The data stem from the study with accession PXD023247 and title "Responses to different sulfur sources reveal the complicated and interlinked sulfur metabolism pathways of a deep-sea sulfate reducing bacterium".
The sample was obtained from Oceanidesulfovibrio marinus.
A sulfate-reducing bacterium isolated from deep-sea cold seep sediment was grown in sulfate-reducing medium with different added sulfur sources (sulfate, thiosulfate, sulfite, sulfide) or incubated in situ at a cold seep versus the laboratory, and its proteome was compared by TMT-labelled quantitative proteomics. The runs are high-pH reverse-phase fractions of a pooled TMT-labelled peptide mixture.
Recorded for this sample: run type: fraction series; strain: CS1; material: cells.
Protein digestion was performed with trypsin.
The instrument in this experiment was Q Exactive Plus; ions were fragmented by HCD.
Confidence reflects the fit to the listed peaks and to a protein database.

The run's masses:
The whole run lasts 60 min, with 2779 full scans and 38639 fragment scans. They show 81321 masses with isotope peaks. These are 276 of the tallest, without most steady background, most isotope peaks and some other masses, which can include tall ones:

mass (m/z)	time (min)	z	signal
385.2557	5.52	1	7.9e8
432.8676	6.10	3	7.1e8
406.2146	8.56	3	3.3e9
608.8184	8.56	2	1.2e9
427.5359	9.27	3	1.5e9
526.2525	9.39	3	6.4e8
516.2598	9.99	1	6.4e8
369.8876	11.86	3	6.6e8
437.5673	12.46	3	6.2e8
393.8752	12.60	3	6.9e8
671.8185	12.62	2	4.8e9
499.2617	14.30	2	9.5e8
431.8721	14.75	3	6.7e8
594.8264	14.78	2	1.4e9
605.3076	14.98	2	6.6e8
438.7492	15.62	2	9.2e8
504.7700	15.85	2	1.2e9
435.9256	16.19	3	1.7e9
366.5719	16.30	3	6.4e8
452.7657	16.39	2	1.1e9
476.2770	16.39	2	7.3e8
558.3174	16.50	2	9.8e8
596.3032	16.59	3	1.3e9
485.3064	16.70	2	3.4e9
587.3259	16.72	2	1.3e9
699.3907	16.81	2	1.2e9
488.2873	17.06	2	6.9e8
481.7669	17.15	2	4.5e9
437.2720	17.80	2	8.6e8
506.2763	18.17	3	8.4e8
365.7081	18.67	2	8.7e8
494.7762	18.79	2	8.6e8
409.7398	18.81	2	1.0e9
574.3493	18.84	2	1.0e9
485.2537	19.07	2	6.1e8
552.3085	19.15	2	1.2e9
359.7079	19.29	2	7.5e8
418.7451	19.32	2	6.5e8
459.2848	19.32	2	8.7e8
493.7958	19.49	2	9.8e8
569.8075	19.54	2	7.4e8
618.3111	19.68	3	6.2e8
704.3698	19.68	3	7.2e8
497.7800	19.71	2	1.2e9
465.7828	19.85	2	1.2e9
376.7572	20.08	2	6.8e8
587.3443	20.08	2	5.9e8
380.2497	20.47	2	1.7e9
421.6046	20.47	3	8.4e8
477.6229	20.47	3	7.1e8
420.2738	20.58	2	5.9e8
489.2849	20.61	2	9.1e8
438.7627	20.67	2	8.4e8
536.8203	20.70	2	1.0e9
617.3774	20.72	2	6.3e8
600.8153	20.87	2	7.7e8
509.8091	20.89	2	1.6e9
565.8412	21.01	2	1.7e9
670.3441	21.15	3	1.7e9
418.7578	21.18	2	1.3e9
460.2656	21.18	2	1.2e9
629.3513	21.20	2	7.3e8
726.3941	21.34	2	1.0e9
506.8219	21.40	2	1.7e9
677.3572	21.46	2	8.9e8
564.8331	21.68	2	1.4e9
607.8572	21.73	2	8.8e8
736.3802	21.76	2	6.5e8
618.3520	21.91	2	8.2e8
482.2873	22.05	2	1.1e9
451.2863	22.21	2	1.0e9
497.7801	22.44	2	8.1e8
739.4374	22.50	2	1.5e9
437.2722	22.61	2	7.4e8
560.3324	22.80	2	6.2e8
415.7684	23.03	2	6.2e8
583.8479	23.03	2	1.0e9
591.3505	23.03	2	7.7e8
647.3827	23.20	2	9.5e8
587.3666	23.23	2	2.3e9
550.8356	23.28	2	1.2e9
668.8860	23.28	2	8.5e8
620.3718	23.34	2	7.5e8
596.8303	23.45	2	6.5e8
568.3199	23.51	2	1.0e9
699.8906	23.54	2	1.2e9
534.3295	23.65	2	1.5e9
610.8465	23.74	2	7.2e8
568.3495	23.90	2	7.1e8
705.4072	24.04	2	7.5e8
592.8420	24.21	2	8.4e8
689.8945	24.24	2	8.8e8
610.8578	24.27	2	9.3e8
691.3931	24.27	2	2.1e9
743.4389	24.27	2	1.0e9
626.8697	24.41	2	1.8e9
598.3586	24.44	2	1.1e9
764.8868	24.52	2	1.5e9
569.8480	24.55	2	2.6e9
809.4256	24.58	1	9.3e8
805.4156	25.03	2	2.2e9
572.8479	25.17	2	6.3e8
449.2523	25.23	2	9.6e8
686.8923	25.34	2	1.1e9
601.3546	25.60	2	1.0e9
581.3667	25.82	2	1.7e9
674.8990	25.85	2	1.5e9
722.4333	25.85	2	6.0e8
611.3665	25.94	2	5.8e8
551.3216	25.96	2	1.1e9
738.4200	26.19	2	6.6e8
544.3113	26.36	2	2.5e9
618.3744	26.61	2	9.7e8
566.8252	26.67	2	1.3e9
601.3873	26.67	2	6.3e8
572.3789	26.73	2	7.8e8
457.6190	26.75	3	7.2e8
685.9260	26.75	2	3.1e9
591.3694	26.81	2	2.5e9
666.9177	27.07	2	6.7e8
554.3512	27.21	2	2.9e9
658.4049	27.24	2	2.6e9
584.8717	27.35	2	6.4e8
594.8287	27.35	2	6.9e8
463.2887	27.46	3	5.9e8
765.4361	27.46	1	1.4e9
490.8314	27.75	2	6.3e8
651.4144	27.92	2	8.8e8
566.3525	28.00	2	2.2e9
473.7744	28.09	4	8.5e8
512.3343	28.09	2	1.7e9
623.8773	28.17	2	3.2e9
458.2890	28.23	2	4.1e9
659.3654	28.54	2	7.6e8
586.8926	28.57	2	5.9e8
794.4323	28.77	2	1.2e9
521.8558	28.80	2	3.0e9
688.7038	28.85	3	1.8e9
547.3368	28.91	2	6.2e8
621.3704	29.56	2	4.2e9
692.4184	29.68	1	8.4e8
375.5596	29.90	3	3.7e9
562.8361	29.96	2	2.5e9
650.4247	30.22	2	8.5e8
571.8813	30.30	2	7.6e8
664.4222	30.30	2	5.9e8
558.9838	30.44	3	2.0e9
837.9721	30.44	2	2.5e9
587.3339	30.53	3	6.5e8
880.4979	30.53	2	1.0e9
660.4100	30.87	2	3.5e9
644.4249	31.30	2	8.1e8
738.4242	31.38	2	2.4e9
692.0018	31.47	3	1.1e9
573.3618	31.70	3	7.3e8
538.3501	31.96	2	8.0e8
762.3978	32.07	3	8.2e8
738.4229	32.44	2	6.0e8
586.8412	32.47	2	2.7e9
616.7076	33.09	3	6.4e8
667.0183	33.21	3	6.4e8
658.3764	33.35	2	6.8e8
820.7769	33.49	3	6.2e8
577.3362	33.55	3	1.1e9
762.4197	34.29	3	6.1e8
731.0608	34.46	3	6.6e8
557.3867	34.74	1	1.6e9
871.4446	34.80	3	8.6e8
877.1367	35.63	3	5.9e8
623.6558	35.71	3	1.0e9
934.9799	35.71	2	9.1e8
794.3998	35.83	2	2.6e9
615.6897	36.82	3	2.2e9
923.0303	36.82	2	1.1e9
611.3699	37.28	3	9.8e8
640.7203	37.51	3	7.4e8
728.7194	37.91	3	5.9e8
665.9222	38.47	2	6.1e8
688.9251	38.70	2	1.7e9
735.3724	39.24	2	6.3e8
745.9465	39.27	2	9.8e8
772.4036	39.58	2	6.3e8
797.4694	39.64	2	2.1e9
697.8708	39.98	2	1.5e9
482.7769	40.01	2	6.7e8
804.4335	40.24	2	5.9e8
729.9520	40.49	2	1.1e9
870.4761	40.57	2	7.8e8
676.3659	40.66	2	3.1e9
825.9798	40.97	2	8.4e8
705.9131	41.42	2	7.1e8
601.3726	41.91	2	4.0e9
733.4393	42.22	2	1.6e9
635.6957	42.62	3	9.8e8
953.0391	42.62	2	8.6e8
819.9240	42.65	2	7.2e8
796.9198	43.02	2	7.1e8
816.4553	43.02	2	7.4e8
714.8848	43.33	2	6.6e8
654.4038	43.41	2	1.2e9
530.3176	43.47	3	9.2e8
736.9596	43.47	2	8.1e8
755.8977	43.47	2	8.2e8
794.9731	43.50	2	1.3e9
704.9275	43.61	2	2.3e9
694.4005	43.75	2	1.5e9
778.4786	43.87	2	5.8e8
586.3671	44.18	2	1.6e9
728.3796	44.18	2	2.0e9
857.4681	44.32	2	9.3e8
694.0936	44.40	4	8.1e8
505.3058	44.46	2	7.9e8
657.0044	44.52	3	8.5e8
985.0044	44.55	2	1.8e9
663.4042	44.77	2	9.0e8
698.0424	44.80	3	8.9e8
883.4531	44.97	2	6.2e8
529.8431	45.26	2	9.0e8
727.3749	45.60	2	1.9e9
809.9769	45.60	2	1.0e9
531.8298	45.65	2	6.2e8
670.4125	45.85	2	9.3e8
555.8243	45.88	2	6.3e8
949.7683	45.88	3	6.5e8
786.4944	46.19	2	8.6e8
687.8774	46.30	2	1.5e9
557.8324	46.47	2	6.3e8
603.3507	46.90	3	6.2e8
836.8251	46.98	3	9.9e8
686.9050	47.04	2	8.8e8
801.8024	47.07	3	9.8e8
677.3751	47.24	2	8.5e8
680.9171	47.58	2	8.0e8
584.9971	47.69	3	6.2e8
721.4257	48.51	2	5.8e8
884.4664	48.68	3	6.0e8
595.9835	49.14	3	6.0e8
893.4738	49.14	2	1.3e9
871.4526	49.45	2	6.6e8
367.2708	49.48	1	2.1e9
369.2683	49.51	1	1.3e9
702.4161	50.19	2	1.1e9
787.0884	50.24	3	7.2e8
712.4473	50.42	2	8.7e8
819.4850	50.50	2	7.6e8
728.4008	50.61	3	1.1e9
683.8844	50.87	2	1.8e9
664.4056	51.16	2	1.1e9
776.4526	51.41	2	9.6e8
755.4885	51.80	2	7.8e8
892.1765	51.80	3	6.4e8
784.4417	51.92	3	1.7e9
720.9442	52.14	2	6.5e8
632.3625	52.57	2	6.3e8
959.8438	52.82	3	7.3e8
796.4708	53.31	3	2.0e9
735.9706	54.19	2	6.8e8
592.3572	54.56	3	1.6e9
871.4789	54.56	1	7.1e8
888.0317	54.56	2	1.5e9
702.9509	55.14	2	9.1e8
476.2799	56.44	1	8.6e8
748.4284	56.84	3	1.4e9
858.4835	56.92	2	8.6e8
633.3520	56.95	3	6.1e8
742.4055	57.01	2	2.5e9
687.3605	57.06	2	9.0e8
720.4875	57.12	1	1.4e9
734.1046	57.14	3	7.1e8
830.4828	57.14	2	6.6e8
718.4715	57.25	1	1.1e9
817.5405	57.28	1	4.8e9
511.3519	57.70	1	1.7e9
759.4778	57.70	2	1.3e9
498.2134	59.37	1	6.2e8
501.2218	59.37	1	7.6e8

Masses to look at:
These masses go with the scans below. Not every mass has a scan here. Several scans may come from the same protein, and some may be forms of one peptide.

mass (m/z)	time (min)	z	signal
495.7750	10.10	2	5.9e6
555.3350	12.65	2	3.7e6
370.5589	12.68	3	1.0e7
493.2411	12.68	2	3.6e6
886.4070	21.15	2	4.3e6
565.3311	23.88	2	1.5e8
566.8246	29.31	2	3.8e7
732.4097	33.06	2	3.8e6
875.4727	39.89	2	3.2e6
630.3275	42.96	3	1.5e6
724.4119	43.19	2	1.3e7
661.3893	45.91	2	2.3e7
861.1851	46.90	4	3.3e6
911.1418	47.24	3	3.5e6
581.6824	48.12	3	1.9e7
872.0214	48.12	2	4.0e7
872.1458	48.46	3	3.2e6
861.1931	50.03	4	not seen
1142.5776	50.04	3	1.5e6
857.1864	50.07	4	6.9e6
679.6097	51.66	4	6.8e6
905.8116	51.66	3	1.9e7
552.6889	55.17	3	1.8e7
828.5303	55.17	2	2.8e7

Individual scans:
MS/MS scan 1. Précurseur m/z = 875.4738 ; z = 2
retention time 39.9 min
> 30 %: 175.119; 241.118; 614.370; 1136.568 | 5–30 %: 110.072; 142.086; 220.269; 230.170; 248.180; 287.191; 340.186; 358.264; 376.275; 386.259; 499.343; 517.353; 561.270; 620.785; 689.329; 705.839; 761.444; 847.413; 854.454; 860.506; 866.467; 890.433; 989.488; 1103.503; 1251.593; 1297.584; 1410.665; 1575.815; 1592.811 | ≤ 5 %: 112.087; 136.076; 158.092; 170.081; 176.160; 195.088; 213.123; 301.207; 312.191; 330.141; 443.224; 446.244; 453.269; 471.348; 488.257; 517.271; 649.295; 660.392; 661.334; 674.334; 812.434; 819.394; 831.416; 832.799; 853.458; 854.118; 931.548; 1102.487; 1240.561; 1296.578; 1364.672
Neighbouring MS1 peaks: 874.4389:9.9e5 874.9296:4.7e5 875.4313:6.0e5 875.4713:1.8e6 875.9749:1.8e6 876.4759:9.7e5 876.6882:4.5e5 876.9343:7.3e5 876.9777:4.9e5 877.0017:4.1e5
Annotated peaks:
* 112.087 = immonium R-NH3
* 158.092 = y1-NH3
* 175.119 = y1
* 230.170 = intact tag
* 287.191 = b1
* 330.141 = y3-NH3
* 358.264 = a2
* 386.259 = b2
* 443.224 = y4-NH3
* 471.348 = a3
* 499.343 = b3
* 614.370 = b4
* 674.334 = y14-NH3^2
* 761.444 = b5
* 819.394 = y9
* 860.506 = b6
* 866.467 = precursor-H2O^2
* 890.433 = y10
* 931.548 = b7
* 1136.568 = y12
* 1251.593 = y13
* 1364.672 = y14
* 1575.815 = b15
Proposed peptide: [TMT6plex]-GVLN[Deamidated]FVAGGGSTLGDR [0.99]

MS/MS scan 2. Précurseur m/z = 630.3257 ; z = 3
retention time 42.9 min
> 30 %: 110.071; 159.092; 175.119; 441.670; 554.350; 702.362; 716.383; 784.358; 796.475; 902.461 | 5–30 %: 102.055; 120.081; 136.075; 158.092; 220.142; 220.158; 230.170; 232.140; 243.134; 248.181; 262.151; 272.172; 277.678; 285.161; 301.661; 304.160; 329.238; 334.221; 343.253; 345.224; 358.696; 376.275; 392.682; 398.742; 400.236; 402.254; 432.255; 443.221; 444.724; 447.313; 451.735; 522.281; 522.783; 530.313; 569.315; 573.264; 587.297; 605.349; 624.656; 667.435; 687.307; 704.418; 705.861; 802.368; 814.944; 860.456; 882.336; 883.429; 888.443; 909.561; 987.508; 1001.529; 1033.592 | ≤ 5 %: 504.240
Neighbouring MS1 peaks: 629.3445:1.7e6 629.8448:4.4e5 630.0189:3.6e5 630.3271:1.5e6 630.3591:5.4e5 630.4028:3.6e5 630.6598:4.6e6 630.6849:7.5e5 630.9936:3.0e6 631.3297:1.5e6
Annotated peaks:
* 110.071 = immonium H
* 120.081 = immonium F
* 158.092 = y1-NH3
* 159.092 = immonium W
* 175.119 = y1
* 230.170 = intact tag
* 232.140 = y2
* 285.161 = y5^2
* 345.224 = y3
* 358.696 = y6^2
* 402.254 = b2
* 432.255 = y4
* 443.221 = y7-NH3^2
* 451.735 = y7^2
* 530.313 = b3
* 569.315 = y5
* 624.656 = precursor-NH3^3
* 702.362 = b5
* 716.383 = y6
* 888.443 = b6
* 902.461 = y7
* 987.508 = b7
* 1001.529 = y8
Proposed peptide: [TMT6plex]-TAQGDWVWFHSIGR [0.99]

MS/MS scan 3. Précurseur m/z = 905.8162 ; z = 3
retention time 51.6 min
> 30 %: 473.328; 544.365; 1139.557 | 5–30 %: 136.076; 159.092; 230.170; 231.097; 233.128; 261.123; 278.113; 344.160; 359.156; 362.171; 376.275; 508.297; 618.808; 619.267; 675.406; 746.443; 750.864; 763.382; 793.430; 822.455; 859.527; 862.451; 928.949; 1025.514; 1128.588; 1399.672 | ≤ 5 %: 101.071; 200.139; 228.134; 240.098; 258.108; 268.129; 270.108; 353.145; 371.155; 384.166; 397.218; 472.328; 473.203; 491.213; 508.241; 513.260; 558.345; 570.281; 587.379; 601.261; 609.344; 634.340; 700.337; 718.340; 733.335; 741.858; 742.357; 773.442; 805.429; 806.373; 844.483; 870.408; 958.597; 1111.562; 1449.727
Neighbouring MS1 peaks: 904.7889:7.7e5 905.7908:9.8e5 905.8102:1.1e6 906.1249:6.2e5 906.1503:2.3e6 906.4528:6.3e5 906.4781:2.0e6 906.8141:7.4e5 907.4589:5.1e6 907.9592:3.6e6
Annotated peaks:
* 101.071 = immonium Q
* 136.076 = immonium Y
* 200.139 = internal QV-CO
* 228.134 = internal QV
* 230.170 = intact tag
* 231.097 = internal TE
* 233.128 = internal PY-CO
* 240.098 = internal EQ-H2O
* 258.108 = internal EQ
* 261.123 = internal PY
* 278.113 = internal YN
* 344.160 = internal PYT-H2O
* 359.156 = internal TEQ
* 362.171 = internal PYT
* 376.275 = y1
* 473.328 = y2
* 491.213 = internal PYTE
* 544.365 = y3
* 619.267 = internal PYTEQ
* 634.340 = b3
* 675.406 = y4
* 718.340 = internal PYTEQV
* 746.443 = y5
* 763.382 = b4
* 859.527 = y6
* 862.451 = b5
* 958.597 = y7
* 1025.514 = b6
* 1111.562 = a7
* 1139.557 = b7
* 1399.672 = b9
Proposed peptide: [TMT6plex]-EQFEVYNPYTEQVIAMAPK[TMT6plex] [0.90]

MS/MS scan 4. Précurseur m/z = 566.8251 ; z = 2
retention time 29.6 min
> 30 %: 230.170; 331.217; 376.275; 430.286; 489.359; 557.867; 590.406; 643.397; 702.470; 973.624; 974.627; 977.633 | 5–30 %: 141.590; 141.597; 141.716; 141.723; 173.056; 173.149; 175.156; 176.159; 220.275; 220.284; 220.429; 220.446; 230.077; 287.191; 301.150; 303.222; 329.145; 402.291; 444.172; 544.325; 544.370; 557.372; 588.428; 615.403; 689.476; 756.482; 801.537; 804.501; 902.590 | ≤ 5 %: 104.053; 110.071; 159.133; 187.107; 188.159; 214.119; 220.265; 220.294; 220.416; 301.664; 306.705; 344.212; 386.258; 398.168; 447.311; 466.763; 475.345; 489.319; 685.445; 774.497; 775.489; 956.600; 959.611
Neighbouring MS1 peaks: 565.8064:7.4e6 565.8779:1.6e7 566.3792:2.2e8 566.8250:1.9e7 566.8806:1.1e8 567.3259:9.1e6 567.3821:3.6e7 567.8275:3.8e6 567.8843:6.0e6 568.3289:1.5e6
Annotated peaks: none
Proposed peptide: unassigned

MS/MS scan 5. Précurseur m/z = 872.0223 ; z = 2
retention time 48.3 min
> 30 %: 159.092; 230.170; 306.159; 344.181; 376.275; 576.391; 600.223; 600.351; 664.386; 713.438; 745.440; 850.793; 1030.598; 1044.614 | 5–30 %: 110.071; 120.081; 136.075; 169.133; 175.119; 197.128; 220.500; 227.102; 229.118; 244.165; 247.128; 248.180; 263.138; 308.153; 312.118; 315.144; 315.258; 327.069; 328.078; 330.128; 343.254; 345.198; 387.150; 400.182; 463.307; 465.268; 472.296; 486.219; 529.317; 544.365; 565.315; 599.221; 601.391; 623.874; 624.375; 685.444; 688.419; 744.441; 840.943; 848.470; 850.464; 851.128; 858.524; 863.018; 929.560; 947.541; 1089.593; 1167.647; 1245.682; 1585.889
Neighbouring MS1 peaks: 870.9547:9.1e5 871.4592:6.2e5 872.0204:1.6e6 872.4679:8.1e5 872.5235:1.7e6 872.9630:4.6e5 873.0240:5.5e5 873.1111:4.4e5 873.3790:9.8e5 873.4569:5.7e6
Annotated peaks:
* 230.170 = intact tag
* 315.258 = a1
* 343.254 = b1
* 376.275 = y1
* 463.307 = y2
* 472.296 = b2
* 576.391 = y3
* 600.351 = b3
* 685.444 = a4
* 713.438 = b4
* 863.018 = precursor-H2O^2
* 1030.598 = y7
* 1167.647 = b8
Proposed peptide: [TMT6plex]-IEQLPELDLSK[TMT6plex] [0.99]

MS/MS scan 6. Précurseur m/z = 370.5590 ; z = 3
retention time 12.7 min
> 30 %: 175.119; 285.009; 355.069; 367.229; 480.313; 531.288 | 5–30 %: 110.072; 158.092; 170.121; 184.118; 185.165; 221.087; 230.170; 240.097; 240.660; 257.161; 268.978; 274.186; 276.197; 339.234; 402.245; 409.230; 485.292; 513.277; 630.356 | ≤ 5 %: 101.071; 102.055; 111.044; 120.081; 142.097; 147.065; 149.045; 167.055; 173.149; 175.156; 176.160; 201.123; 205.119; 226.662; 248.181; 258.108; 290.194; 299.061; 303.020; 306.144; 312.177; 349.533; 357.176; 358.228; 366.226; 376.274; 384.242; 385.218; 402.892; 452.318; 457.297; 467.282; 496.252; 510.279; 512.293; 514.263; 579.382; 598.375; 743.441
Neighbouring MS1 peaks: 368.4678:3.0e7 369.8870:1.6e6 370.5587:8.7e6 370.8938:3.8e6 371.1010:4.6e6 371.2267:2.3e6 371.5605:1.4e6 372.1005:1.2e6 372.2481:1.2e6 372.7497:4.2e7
Annotated peaks:
* 101.071 = immonium Q
* 102.055 = immonium E
* 110.072 = immonium H
* 158.092 = y1-NH3
* 175.119 = y1
* 184.118 = b1^2
* 230.170 = intact tag
* 240.097 = internal EQ-H2O
* 240.660 = b2^2
* 257.161 = y2-NH3
* 258.108 = internal EQ
* 274.186 = y2
* 290.194 = b3^2
* 339.234 = a1
* 357.176 = internal VEQ
* 367.229 = b1
* 385.218 = y3-NH3
* 402.245 = y3
* 452.318 = a2
* 480.313 = b2
* 513.277 = y4-H2O
* 514.263 = y4-NH3
* 531.288 = y4
* 579.382 = b3
* 630.356 = y5
* 743.441 = y6
Proposed peptide: [TMT6plex]-HLVEQVR [0.99]

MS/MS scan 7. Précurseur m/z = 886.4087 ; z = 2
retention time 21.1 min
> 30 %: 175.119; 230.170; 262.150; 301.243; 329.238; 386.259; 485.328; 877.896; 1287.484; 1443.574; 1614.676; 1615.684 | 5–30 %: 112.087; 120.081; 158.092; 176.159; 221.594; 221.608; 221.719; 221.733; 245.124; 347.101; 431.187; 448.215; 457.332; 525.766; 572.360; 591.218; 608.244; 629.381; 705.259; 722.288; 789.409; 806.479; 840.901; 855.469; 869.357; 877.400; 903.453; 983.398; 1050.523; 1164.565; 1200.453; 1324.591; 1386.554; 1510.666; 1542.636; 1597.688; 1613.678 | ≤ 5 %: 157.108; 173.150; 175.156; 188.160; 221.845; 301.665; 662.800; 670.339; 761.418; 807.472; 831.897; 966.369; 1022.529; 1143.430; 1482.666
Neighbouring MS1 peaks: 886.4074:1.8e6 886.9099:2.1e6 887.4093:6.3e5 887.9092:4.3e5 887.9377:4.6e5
Annotated peaks:
* 112.087 = immonium R-NH3
* 120.081 = immonium F
* 157.108 = y1-H2O
* 158.092 = y1-NH3
* 175.119 = y1
* 230.170 = intact tag
* 245.124 = y2-NH3
* 262.150 = y2
* 301.243 = a1
* 329.238 = b1
* 347.101 = internal C[Carbamidomethyl]GE
* 386.259 = b2
* 431.187 = y4-NH3
* 448.215 = y4
* 457.332 = a3
* 485.328 = b3
* 572.360 = b4
* 591.218 = y5-NH3
* 608.244 = y5
* 629.381 = b5
* 705.259 = y6-NH3
* 722.288 = y6
* 761.418 = a6
* 789.409 = b6
* 869.357 = y7
* 877.400 = precursor-H2O^2
* 877.896 = precursor-NH3^2
* 903.453 = b7
* 966.369 = y8-NH3
* 983.398 = y8
* 1022.529 = a8
* 1050.523 = b8
* 1143.430 = y9
* 1164.565 = b9
* 1200.453 = y10
* 1287.484 = y11
* 1324.591 = b10
* 1386.554 = y12
* 1443.574 = y13
* 1482.666 = a12
* 1510.666 = b12
* 1597.688 = b13
Proposed peptide: [TMT6plex]-VGVSGC[Carbamidomethyl]NFNC[Carbamidomethyl]GESR [0.99]

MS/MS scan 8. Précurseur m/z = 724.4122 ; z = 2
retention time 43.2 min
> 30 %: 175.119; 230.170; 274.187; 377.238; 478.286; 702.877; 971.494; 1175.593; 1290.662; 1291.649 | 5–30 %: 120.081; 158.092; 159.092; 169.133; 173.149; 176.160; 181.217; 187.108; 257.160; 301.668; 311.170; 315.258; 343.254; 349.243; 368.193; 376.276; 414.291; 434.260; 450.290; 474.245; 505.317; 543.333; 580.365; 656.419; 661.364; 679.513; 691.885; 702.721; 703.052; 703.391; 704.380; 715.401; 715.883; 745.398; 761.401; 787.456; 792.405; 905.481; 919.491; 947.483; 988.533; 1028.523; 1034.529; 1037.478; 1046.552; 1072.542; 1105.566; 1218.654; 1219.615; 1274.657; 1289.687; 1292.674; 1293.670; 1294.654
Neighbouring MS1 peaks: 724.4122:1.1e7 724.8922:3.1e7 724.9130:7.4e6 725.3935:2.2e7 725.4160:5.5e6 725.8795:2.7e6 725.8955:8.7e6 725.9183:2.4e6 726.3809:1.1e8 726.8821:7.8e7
Annotated peaks:
* 158.092 = y1-NH3
* 175.119 = y1
* 230.170 = intact tag
* 257.160 = y2-NH3
* 274.187 = y2
* 315.258 = a1
* 343.254 = b1
* 414.291 = b2
* 543.333 = b3
* 656.419 = b4
* 661.364 = y7
* 715.401 = precursor-H2O^2
* 787.456 = b5
* 792.405 = y8
* 905.481 = y9
* 988.533 = b8
* 1034.529 = y10
* 1105.566 = y11
Proposed peptide: [TMT6plex]-LAELMGGSVSVR [0.99]

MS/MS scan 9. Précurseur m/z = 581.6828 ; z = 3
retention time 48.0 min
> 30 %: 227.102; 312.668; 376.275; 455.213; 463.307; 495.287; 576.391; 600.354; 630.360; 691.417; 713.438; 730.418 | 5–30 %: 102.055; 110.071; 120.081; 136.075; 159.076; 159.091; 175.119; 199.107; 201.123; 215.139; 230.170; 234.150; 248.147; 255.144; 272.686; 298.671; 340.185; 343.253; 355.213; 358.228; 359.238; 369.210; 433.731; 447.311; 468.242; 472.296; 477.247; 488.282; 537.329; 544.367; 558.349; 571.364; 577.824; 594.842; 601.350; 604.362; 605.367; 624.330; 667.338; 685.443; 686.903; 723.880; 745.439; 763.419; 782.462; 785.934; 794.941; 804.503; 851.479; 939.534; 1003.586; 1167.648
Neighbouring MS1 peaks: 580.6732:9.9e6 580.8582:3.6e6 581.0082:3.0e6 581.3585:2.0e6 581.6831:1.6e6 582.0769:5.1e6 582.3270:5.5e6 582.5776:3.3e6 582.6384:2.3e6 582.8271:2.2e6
Same neutral mass as scan 5, at another charge and at about the same time. The peaks in common include scan 5's b1, b2, b3, b4, b8, y1, y2 and y3.
Annotated peaks:
* 102.055 = immonium E
* 230.170 = intact tag
* 340.185 = internal LPE
* 343.253 = b1
* 376.275 = y1
* 455.213 = internal PELD
* 463.307 = y2
* 468.242 = internal EQLP
* 472.296 = b2
* 576.391 = y3
* 600.354 = b3
* 685.443 = a4
* 691.417 = y4
* 713.438 = b4
* 804.503 = y5
* 939.534 = b6
* 1167.648 = b8
Proposed peptide: [TMT6plex]-IEQLPELDLSK[TMT6plex] [0.99]

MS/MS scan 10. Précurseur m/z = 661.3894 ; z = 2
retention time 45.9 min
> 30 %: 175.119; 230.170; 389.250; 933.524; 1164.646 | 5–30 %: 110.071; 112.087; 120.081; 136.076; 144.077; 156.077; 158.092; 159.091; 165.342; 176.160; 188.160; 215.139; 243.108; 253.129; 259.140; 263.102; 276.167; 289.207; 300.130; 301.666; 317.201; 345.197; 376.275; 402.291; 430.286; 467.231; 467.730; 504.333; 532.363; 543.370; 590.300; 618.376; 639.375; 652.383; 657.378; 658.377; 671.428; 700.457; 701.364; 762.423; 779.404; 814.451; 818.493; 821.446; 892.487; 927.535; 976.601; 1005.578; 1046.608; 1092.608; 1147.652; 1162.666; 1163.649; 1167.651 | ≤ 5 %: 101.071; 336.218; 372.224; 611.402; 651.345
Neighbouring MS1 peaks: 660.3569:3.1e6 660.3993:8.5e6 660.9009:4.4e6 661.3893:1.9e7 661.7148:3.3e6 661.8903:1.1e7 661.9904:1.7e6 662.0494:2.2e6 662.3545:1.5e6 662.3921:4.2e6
Annotated peaks:
* 101.071 = immonium Q
* 112.087 = immonium R-NH3
* 120.081 = immonium F
* 158.092 = y1-NH3
* 175.119 = y1
* 215.139 = internal LT
* 230.170 = intact tag
* 259.140 = y2-NH3
* 263.102 = internal FD
* 276.167 = y2
* 289.207 = a1
* 317.201 = b1
* 372.224 = y3-NH3
* 389.250 = y3
* 402.291 = a2
* 430.286 = b2
* 543.370 = b3
* 651.345 = y5
* 652.383 = precursor-H2O^2
* 671.428 = b4
* 779.404 = y6
* 818.493 = b5
* 892.487 = y7
* 933.524 = b6
* 1005.578 = y8
* 1046.608 = b7
* 1147.652 = b8
Proposed peptide: [TMT6plex]-SILQFDLTR [0.99]

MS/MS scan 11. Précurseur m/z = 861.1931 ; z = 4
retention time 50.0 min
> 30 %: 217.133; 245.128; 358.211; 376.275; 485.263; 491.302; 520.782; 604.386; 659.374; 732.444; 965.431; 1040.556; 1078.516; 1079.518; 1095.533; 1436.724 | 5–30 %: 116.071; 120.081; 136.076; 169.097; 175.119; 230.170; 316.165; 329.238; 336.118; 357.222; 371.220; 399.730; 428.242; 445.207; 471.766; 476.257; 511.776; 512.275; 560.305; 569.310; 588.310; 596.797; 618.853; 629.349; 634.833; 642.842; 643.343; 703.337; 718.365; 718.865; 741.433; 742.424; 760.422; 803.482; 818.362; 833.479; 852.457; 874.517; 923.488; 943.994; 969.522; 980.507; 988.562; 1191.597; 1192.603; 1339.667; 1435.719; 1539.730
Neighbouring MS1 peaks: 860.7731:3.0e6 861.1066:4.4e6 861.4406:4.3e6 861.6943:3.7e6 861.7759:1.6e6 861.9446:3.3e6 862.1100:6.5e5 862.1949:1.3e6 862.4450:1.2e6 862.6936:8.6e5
Annotated peaks:
* 120.081 = immonium F
* 136.076 = immonium Y
* 230.170 = intact tag
* 316.165 = internal PFA
* 336.118 = internal YGD
* 358.211 = y4-NH3^2
* 376.275 = y1
* 445.207 = internal PFAE
* 491.302 = y2
* 560.305 = b4
* 604.386 = y3
* 659.374 = b5
* 732.444 = y4
* 760.422 = b6
* 803.482 = y5
* 874.517 = y6
* 923.488 = b7
* 980.507 = b8
* 988.562 = y7
* 1095.533 = b9
* 1539.730 = b13
Proposed peptide: [TMT6plex]-GMAAVTYGDPFAEPAPSM[Oxidation]SSQINAAQLDK[TMT6plex] [0.85]

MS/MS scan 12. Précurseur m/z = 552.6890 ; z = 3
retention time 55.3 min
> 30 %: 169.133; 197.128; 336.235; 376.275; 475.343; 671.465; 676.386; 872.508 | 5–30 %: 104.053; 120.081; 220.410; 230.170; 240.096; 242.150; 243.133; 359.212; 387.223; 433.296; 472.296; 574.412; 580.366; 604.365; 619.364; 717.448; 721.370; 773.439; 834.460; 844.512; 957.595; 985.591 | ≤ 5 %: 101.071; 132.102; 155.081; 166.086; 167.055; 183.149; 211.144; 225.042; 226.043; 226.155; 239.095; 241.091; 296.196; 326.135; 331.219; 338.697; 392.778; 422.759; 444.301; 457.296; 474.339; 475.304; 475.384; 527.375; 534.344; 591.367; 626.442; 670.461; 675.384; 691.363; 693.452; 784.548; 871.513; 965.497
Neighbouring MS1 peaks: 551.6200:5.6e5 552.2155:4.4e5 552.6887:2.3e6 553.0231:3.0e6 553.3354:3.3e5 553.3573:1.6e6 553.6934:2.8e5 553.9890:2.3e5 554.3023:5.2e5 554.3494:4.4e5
Annotated peaks:
* 120.081 = immonium F
* 155.081 = internal GP
* 169.133 = internal PV-CO
* 183.149 = internal LP-CO
* 197.128 = internal PV
* 211.144 = internal LP
* 230.170 = intact tag
* 296.196 = internal PVV
* 331.219 = a1
* 336.235 = y4^2
* 359.212 = b1
* 376.275 = y1
* 392.778 = y5^2
* 444.301 = a2
* 472.296 = b2
* 475.343 = y2
* 574.412 = y3
* 591.367 = a3
* 619.364 = b3
* 671.465 = y4
* 676.386 = b4
* 773.439 = b5
* 784.548 = y5
* 844.512 = a6
* 872.508 = b6
* 957.595 = a7
* 985.591 = b7
Proposed peptide: [TMT6plex]-EIFGPVLPVVK[TMT6plex] [0.99]

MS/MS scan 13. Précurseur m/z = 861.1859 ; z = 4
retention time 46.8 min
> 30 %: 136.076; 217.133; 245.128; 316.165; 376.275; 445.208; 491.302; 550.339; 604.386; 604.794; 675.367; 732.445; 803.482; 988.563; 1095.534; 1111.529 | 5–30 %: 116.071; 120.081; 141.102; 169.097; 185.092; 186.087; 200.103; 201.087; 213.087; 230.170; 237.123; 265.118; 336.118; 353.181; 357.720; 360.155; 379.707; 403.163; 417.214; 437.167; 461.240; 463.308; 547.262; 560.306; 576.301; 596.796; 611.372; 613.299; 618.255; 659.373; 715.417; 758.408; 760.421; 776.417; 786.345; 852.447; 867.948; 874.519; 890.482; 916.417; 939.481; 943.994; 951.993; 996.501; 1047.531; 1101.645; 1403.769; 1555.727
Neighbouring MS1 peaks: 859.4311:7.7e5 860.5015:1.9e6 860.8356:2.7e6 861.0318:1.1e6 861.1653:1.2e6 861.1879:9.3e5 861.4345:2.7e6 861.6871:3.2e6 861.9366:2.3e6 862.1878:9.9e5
Same precursor as scan 11, but 3 min earlier. A modification may sit on another residue here, which would move the fragments between the two sites. The peaks in common include that scan's y1, y2, y3, y4, y5, y6 and y7.
Annotated peaks:
* 120.081 = immonium F
* 136.076 = immonium Y
* 141.102 = internal PA-CO
* 169.097 = internal PA
* 185.092 = internal PS
* 186.087 = internal NA
* 200.103 = internal AQ
* 201.087 = internal AE
* 213.087 = internal DP
* 217.133 = internal PF-CO
* 230.170 = intact tag
* 237.123 = internal TY-CO
* 245.128 = internal PF
* 265.118 = internal TY
* 316.165 = internal PFA
* 336.118 = internal YGD
* 353.181 = internal PAPS
* 357.720 = y4-H2O^2
* 360.155 = internal DPF
* 376.275 = y1
* 403.163 = internal PSMS
* 437.167 = internal TYGD
* 445.208 = internal PFAE
* 491.302 = y2
* 576.301 = b4
* 604.386 = y3
* 611.372 = b5-CH4SO
* 613.299 = internal PFAEPA
* 618.255 = internal PSMSSQ
* 675.367 = b5
* 715.417 = y4-NH3
* 732.445 = y4
* 758.408 = b6-H2O
* 776.417 = b6
* 803.482 = y5
* 874.519 = y6
* 939.481 = b7
* 943.994 = y16^2
* 988.563 = y7
* 996.501 = b8
* 1047.531 = b9-CH4SO
* 1101.645 = y8
* 1111.529 = b9
* 1403.769 = y11
* 1555.727 = b13
Proposed peptide: [TMT6plex]-GM[Oxidation]AAVTYGDPFAEPAPSMSSQINAAQLDK[TMT6plex] [0.99]

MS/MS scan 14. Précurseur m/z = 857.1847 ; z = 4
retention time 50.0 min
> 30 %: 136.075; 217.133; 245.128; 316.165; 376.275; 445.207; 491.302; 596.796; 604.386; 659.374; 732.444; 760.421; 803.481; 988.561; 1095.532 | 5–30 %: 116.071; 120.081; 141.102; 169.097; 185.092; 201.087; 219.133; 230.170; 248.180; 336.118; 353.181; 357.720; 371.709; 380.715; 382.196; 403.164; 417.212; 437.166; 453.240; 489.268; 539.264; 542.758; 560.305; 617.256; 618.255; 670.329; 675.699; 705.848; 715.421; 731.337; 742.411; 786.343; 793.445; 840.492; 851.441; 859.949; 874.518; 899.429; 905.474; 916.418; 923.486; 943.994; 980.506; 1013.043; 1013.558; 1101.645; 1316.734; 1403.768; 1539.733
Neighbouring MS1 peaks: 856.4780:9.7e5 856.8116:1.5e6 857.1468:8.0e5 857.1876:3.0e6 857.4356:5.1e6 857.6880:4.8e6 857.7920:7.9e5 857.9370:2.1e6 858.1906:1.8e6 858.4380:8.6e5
Compared with scan 13, the neutral mass is about 16.00 Da lighter. Recurring here: scan 13's y3, y4, y5, y6, y7, y8, y11 and y16^2. Shifted by that mass: that scan's b4 to 560.305, b5 to 659.374, b6 to 760.421, b7 to 923.486, b8 to 980.506.
Annotated peaks:
* 120.081 = immonium F
* 136.075 = immonium Y
* 141.102 = internal PA-CO
* 169.097 = internal PA
* 185.092 = internal PS
* 201.087 = internal AE
* 217.133 = internal PF-CO
* 230.170 = intact tag
* 245.128 = internal PF
* 316.165 = internal PFA
* 336.118 = internal YGD
* 353.181 = internal PAPS
* 357.720 = y4-H2O^2
* 376.275 = y1
* 403.164 = internal PSMS
* 437.166 = internal TYGD
* 445.207 = internal PFAE
* 489.268 = b3
* 491.302 = y2
* 560.305 = b4
* 604.386 = y3
* 618.255 = internal PSMSSQ
* 659.374 = b5
* 715.421 = y4-NH3
* 732.444 = y4
* 742.411 = b6-H2O
* 760.421 = b6
* 803.481 = y5
* 851.441 = y14-NH3^2
* 859.949 = y14^2
* 874.518 = y6
* 905.474 = b7-H2O
* 923.486 = b7
* 943.994 = y16^2
* 980.506 = b8
* 988.561 = y7
* 1095.532 = b9
* 1101.645 = y8
* 1316.734 = y10
* 1403.768 = y11
* 1539.733 = b13
Proposed peptide: [TMT6plex]-GMAAVTYGDPFAEPAPSMSSQINAAQLDK[TMT6plex] [0.99]

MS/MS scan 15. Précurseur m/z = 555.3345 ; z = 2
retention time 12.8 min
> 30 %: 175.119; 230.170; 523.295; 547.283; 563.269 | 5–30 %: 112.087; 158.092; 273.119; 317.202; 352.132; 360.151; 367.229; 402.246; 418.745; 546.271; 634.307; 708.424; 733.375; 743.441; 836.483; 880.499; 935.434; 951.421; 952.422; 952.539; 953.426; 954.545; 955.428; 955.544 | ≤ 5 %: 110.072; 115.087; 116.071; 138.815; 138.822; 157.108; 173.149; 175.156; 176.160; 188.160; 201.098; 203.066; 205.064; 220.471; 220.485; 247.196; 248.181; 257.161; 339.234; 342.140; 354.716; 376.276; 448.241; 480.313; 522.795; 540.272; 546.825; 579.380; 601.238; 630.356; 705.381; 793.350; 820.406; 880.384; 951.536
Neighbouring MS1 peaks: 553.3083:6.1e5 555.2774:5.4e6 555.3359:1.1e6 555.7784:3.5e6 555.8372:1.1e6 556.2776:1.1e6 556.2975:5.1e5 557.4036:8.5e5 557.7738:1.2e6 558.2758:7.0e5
Same neutral mass as scan 6, at another charge and at about the same time. Recurring here: scan 6's b1, b2, b3, y1, y3, y5 and y6.
Annotated peaks:
* 110.072 = immonium H
* 112.087 = immonium R-NH3
* 157.108 = y1-H2O
* 158.092 = y1-NH3
* 175.119 = y1
* 230.170 = intact tag
* 257.161 = y2-NH3
* 339.234 = a1
* 354.716 = b4^2
* 367.229 = b1
* 402.246 = y3
* 418.745 = b5^2
* 480.313 = b2
* 546.825 = precursor-NH3^2
* 579.380 = b3
* 630.356 = y5
* 708.424 = b4
* 743.441 = y6
* 836.483 = b5
Proposed peptide: [TMT6plex]-HLVEQVR [0.99]

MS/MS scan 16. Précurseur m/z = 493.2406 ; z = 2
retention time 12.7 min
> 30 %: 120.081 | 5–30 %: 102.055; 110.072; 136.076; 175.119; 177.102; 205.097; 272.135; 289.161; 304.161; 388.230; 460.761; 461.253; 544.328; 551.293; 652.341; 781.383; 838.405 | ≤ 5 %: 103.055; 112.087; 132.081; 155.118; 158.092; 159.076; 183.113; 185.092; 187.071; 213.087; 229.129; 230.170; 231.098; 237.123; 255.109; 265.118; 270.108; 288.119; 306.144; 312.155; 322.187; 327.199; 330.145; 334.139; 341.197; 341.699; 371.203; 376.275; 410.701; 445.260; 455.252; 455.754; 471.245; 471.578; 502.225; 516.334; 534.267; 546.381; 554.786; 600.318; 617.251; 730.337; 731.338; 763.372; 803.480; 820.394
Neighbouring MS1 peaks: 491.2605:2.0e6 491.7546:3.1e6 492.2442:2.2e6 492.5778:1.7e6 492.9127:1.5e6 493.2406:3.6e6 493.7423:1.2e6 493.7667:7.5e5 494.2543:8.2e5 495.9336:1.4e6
Annotated peaks:
* 102.055 = immonium E
* 112.087 = immonium R-NH3
* 120.081 = immonium F
* 136.076 = immonium Y
* 158.092 = y1-NH3
* 159.076 = internal GE-CO
* 175.119 = y1
* 177.102 = a2
* 187.071 = internal GE
* 205.097 = b2
* 213.087 = internal ET-H2O
* 231.098 = internal ET
* 237.123 = internal TY-CO
* 265.118 = internal TY
* 270.108 = internal GET-H2O
* 272.135 = y2-NH3
* 288.119 = internal GET
* 289.161 = y2
* 306.144 = a3
* 334.139 = b3
* 371.203 = y3-NH3
* 388.230 = y3
* 410.701 = y7-H2O^2
* 534.267 = y4-NH3
* 551.293 = y4
* 652.341 = y5
* 763.372 = y6-H2O
* 781.383 = y6
* 820.394 = y7-H2O
* 838.405 = y7
Proposed peptide: FGETYVNR [0.99]

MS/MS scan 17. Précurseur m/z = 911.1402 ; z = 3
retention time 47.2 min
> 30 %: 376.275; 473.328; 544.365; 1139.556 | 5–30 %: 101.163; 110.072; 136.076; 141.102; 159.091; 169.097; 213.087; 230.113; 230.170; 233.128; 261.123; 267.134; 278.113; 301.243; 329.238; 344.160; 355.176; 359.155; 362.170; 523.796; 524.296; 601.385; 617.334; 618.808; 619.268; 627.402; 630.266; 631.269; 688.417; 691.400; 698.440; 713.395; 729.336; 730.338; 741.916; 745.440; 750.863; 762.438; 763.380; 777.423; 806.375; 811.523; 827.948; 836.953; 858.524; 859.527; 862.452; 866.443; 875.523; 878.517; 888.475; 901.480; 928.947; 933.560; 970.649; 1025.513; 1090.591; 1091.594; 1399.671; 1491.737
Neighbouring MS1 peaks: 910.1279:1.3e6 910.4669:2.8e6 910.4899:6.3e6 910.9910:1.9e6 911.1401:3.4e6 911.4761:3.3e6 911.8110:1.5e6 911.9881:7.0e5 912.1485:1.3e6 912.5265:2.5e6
Relative to scan 3, this peptide measures about 15.97 Da heavier. The peaks in common include scan 3's b4, b5, b6, b7, b9, y1, y2 and y3.
Annotated peaks:
* 136.076 = immonium Y
* 230.170 = intact tag
* 344.160 = internal PYT-H2O
* 359.155 = internal TEQ
* 362.170 = internal PYT
* 376.275 = y1
* 473.328 = y2
* 544.365 = y3
* 619.268 = internal PYTEQ
* 627.402 = y4-CH4SO
* 691.400 = y4
* 698.440 = y5-CH4SO
* 762.438 = y5
* 763.380 = b4
* 811.523 = y6-CH4SO
* 862.452 = b5
* 875.523 = y6
* 1025.513 = b6
* 1139.556 = b7
* 1399.671 = b9
Proposed peptide: [TMT6plex]-EQFEVYNPYTEQVIAM[Oxidation]APK[TMT6plex] [0.99]

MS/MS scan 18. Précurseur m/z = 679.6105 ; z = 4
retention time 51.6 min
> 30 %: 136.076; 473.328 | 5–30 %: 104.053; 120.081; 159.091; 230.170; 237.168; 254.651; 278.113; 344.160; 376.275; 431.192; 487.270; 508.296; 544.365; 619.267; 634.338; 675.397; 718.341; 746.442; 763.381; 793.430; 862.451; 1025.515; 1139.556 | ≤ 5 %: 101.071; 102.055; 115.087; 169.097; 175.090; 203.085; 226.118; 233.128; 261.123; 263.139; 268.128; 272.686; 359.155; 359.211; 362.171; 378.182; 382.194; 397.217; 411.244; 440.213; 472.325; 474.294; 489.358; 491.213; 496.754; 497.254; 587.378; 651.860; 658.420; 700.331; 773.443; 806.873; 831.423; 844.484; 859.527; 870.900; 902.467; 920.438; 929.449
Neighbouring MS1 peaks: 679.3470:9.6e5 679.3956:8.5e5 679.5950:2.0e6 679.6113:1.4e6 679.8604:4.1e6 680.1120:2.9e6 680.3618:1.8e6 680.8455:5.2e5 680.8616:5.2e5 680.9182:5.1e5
Same neutral mass as scan 3, in a different charge state and at about the same time. The peaks in common include that scan's b5, b6, b7, y1, y2, y3, y5 and y6.
Annotated peaks:
* 101.071 = immonium Q
* 102.055 = immonium E
* 104.053 = immonium M
* 120.081 = immonium F
* 136.076 = immonium Y
* 169.097 = internal AP
* 175.090 = internal AM-CO
* 203.085 = internal AM
* 230.170 = intact tag
* 233.128 = internal PY-CO
* 237.168 = y2^2
* 261.123 = internal PY
* 263.139 = internal VY
* 272.686 = y3^2
* 278.113 = internal YN
* 344.160 = internal PYT-H2O
* 359.155 = internal TEQ
* 359.211 = b1
* 362.171 = internal PYT
* 376.275 = y1
* 473.328 = y2
* 487.270 = b2
* 491.213 = internal PYTE
* 544.365 = y3
* 619.267 = internal PYTEQ
* 634.338 = b3
* 718.341 = internal PYTEQV
* 746.442 = y5
* 763.381 = b4
* 859.527 = y6
* 862.451 = b5
* 1025.515 = b6
* 1139.556 = b7
Proposed peptide: [TMT6plex]-EQFEVYNPYTEQVIAMAPK[TMT6plex] [0.99]

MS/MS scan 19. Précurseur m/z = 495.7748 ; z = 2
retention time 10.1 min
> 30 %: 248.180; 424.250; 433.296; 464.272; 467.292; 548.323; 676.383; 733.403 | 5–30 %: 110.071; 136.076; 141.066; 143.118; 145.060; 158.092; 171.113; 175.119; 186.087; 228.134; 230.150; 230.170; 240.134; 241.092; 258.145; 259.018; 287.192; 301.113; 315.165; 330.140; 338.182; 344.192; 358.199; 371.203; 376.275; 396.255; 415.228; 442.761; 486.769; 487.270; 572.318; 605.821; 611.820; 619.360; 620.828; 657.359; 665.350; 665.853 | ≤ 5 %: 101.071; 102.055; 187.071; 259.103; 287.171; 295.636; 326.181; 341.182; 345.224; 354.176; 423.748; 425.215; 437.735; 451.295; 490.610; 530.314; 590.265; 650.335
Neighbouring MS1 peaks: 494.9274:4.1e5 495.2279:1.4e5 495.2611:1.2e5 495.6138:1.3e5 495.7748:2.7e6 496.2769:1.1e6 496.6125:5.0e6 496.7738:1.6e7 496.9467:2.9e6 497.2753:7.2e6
Annotated peaks:
* 143.118 = internal GI-CO
* 145.060 = b2
* 171.113 = internal GI
* 186.087 = internal GGA
* 187.071 = internal AD
* 228.134 = internal GIG
* 230.150 = a3
* 230.170 = intact tag
* 240.134 = b3-H2O
* 258.145 = b3
* 287.171 = a4
* 301.113 = internal GGAD
* 315.165 = b4
* 354.176 = b5-H2O
* 358.199 = y6-H2O^2
* 376.275 = y1
* 423.748 = y7^2
* 425.215 = b6-H2O
* 433.296 = y2
* 486.769 = precursor-H2O^2
* 530.314 = y3-H2O
* 548.323 = y3
* 619.360 = y4
* 676.383 = y5
* 733.403 = y6
Proposed peptide: SGIGGADGK[TMT6plex] [0.99]

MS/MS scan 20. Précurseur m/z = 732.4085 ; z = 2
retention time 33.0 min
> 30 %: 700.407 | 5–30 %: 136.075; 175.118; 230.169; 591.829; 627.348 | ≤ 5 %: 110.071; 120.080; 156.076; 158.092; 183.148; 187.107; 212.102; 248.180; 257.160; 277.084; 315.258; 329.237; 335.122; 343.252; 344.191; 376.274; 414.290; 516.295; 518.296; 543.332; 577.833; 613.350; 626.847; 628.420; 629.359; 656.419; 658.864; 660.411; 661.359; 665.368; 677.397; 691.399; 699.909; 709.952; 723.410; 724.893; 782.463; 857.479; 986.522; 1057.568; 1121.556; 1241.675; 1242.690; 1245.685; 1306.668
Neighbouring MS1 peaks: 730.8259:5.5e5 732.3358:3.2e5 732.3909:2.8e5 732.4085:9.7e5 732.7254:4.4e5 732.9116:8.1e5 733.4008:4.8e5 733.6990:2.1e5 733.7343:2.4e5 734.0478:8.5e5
Against scan 8, the neutral mass is about 15.99 Da heavier. Recurring here: scan 8's b1, b2, b3, b4, y1 and y7. Shifted by that mass: that scan's y11 to 1121.556.
Annotated peaks:
* 158.092 = y1-NH3
* 175.118 = y1
* 230.169 = intact tag
* 257.160 = y2-NH3
* 315.258 = a1
* 343.252 = b1
* 344.191 = y3-NH3
* 414.290 = b2
* 543.332 = b3
* 628.420 = a4
* 656.419 = b4
* 661.359 = y7
* 700.407 = precursor-CH4SO^2
* 857.479 = y9-CH4SO
* 986.522 = b8-H2O
* 1121.556 = y11
Proposed peptide: [TMT6plex]-LAELM[Oxidation]GGSVSVR [0.90]

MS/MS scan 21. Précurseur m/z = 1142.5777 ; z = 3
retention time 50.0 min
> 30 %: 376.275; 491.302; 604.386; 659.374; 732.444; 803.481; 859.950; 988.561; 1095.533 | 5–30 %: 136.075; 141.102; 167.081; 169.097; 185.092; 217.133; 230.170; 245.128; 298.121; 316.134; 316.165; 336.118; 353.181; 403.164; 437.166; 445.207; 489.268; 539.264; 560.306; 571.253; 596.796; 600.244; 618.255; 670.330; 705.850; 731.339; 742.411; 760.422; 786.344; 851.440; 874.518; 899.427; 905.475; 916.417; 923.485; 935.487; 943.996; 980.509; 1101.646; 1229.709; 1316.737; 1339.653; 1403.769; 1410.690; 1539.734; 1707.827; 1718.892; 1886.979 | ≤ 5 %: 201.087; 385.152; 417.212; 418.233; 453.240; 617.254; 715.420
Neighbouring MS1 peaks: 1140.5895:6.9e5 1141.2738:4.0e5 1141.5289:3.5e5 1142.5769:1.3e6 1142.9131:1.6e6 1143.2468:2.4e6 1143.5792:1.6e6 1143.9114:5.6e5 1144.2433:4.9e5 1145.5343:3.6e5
The same neutral mass as scan 14, in a different charge state and at about the same time. Recurring here: that scan's y5, y6, y7, y8, y10, y11, y14^2 and y16^2.
Annotated peaks:
* 136.075 = immonium Y
* 141.102 = internal PA-CO
* 167.081 = internal PS-H2O
* 169.097 = internal PA
* 185.092 = internal PS
* 201.087 = internal AE
* 217.133 = internal PF-CO
* 230.170 = intact tag
* 245.128 = internal PF
* 298.121 = internal PSM-H2O
* 316.134 = internal PSM
* 316.165 = internal PFA
* 336.118 = internal YGD
* 353.181 = internal PAPS
* 376.275 = y1
* 403.164 = internal PSMS
* 418.233 = b2
* 437.166 = internal TYGD
* 445.207 = internal PFAE
* 489.268 = b3
* 491.302 = y2
* 560.306 = b4
* 571.253 = internal PAPSMS
* 604.386 = y3
* 618.255 = internal PSMSSQ
* 659.374 = b5
* 715.420 = y4-NH3
* 732.444 = y4
* 742.411 = b6-H2O
* 760.422 = b6
* 803.481 = y5
* 851.440 = y14-NH3^2
* 859.950 = y14^2
* 874.518 = y6
* 905.475 = b7-H2O
* 923.485 = b7
* 935.487 = y16-NH3^2
* 943.996 = y16^2
* 980.509 = b8
* 988.561 = y7
* 1095.533 = b9
* 1101.646 = y8
* 1229.709 = y9
* 1316.737 = y10
* 1339.653 = b11
* 1403.769 = y11
* 1410.690 = b12
* 1539.734 = b13
* 1707.827 = b15
* 1718.892 = y14
* 1886.979 = y16
Proposed peptide: [TMT6plex]-GMAAVTYGDPFAEPAPSMSSQINAAQLDK[TMT6plex] [0.99]

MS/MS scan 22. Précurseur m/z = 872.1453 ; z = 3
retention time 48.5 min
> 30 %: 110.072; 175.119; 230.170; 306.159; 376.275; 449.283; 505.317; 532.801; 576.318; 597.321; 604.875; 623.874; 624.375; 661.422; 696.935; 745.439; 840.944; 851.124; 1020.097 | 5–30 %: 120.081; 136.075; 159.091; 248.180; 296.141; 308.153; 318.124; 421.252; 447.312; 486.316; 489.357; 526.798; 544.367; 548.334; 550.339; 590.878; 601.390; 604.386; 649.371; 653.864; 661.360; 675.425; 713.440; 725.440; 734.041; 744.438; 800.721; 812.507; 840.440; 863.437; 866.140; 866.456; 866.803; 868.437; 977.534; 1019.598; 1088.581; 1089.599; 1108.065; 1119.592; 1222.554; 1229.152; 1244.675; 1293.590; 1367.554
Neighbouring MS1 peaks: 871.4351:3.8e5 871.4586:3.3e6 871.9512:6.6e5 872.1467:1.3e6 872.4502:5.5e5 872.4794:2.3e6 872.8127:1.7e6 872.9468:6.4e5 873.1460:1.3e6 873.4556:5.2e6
Annotated peaks:
* 120.081 = immonium F
* 136.075 = immonium Y
* 175.119 = y1
* 230.170 = intact tag
* 449.283 = b3^2
* 548.334 = b5^2
* 604.875 = b6^2
* 661.422 = b7^2
* 696.935 = b8^2
* 725.440 = b9^2
* 866.140 = precursor-H2O^3
* 977.534 = b13^2
* 1119.592 = y17^2
* 1222.554 = y10
* 1293.590 = y11
Proposed peptide: [TMT6plex]-FYK[TMT6plex]PTLLAGC[Carbamidomethyl]TQDMEIIR [0.99]

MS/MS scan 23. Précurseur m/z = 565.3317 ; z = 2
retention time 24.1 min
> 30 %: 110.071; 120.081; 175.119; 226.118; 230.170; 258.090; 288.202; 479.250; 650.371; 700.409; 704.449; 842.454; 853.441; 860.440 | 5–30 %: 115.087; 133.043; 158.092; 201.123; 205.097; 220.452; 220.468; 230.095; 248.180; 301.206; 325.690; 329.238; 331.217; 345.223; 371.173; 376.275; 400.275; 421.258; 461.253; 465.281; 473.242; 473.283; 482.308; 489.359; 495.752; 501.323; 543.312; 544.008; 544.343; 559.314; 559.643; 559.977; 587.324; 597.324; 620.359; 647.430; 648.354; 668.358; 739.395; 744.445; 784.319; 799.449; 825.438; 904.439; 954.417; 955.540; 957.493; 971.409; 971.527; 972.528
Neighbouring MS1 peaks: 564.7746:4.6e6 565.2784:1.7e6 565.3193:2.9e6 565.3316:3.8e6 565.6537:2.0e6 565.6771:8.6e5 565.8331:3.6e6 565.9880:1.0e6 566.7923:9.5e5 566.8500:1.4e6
Annotated peaks:
* 158.092 = y1-NH3
* 175.119 = y1
* 230.170 = intact tag
* 288.202 = y2
* 331.217 = b1
* 465.281 = y4-NH3
* 482.308 = y4
* 620.359 = a4
* 648.354 = b4
* 799.449 = y7
* 842.454 = b6
* 955.540 = b7
Proposed peptide: [TMT6plex]-TGPYPPIR [0.40]

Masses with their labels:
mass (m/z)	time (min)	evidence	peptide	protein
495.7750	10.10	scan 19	SGIGGADGK[TMT6plex]	aldA
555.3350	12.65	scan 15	[TMT6plex]-HLVEQVR	histidine kinase (A0ABX6NHY2)
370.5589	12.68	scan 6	[TMT6plex]-HLVEQVR	histidine kinase (A0ABX6NHY2)
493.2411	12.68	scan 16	FGETYVNR	aldA
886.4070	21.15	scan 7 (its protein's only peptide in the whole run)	[TMT6plex]-VGVSGC[Carbamidomethyl]NFNC[Carbamidomethyl]GESR	NAD(P)/FAD-dependent oxidoreductase (A0ABX6NHQ2) (rests on one peptide)
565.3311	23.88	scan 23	[TMT6plex]-TGPYPPIR (only a guess)	Glucosyl transferase GtrII (A0ABX6NIB3), if the peptide is right
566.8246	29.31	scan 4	no label	-
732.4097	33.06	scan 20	[TMT6plex]-LAELM[Oxidation]GGSVSVR	histidine kinase (A0ABX6NHY2)
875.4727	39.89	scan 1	[TMT6plex]-GVLN[Deamidated]FVAGGGSTLGDR	aldA
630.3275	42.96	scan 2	[TMT6plex]-TAQGDWVWFHSIGR	histidine kinase (A0ABX6NHY2)
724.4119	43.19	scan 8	[TMT6plex]-LAELMGGSVSVR	histidine kinase (A0ABX6NHY2)
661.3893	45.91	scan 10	[TMT6plex]-SILQFDLTR	Glucosyl transferase GtrII (A0ABX6NIB3)
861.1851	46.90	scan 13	[TMT6plex]-GM[Oxidation]AAVTYGDPFAEPAPSMSSQINAAQLDK[TMT6plex]	aldA
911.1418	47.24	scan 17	[TMT6plex]-EQFEVYNPYTEQVIAM[Oxidation]APK[TMT6plex]	aldA
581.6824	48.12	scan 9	[TMT6plex]-IEQLPELDLSK[TMT6plex]	Glucosyl transferase GtrII (A0ABX6NIB3)
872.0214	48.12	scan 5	[TMT6plex]-IEQLPELDLSK[TMT6plex]	Glucosyl transferase GtrII (A0ABX6NIB3)
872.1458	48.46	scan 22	[TMT6plex]-FYK[TMT6plex]PTLLAGC[Carbamidomethyl]TQDMEIIR	aldA
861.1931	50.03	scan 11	[TMT6plex]-GMAAVTYGDPFAEPAPSM[Oxidation]SSQINAAQLDK[TMT6plex]	aldA
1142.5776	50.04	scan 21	[TMT6plex]-GMAAVTYGDPFAEPAPSMSSQINAAQLDK[TMT6plex]	aldA
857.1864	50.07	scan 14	[TMT6plex]-GMAAVTYGDPFAEPAPSMSSQINAAQLDK[TMT6plex]	aldA
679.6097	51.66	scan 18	[TMT6plex]-EQFEVYNPYTEQVIAMAPK[TMT6plex]	aldA
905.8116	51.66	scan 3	[TMT6plex]-EQFEVYNPYTEQVIAMAPK[TMT6plex]	aldA
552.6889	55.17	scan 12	[TMT6plex]-EIFGPVLPVVK[TMT6plex]	aldA
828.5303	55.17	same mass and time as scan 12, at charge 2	[TMT6plex]-EIFGPVLPVVK[TMT6plex]	aldA

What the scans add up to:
- Scans 1, 3, 11, 12, 13, 14, 16, 17, 18, 19, 21 and 22: 7 peptides of Aldehyde dehydrogenase (aldA, A0ABX6NFV9). These scans cover residues 19-37, 197-212, 305-333, 363-380, 382-392, 431-438 and 454-462 of its 478 residues.
- Scans 2, 6, 8, 15 and 20: 3 peptides of histidine kinase (E8L03_10575, A0ABX6NHY2). These scans cover residues 346-359, 398-404 and 731-742 of its 902 residues.
- Scans 5, 9 and 10: 2 peptides of Glucosyl transferase GtrII (E8L03_13025, A0ABX6NIB3). These scans cover residues 2-10 and 408-418 of its 521 residues. Scan 23 may belong here too.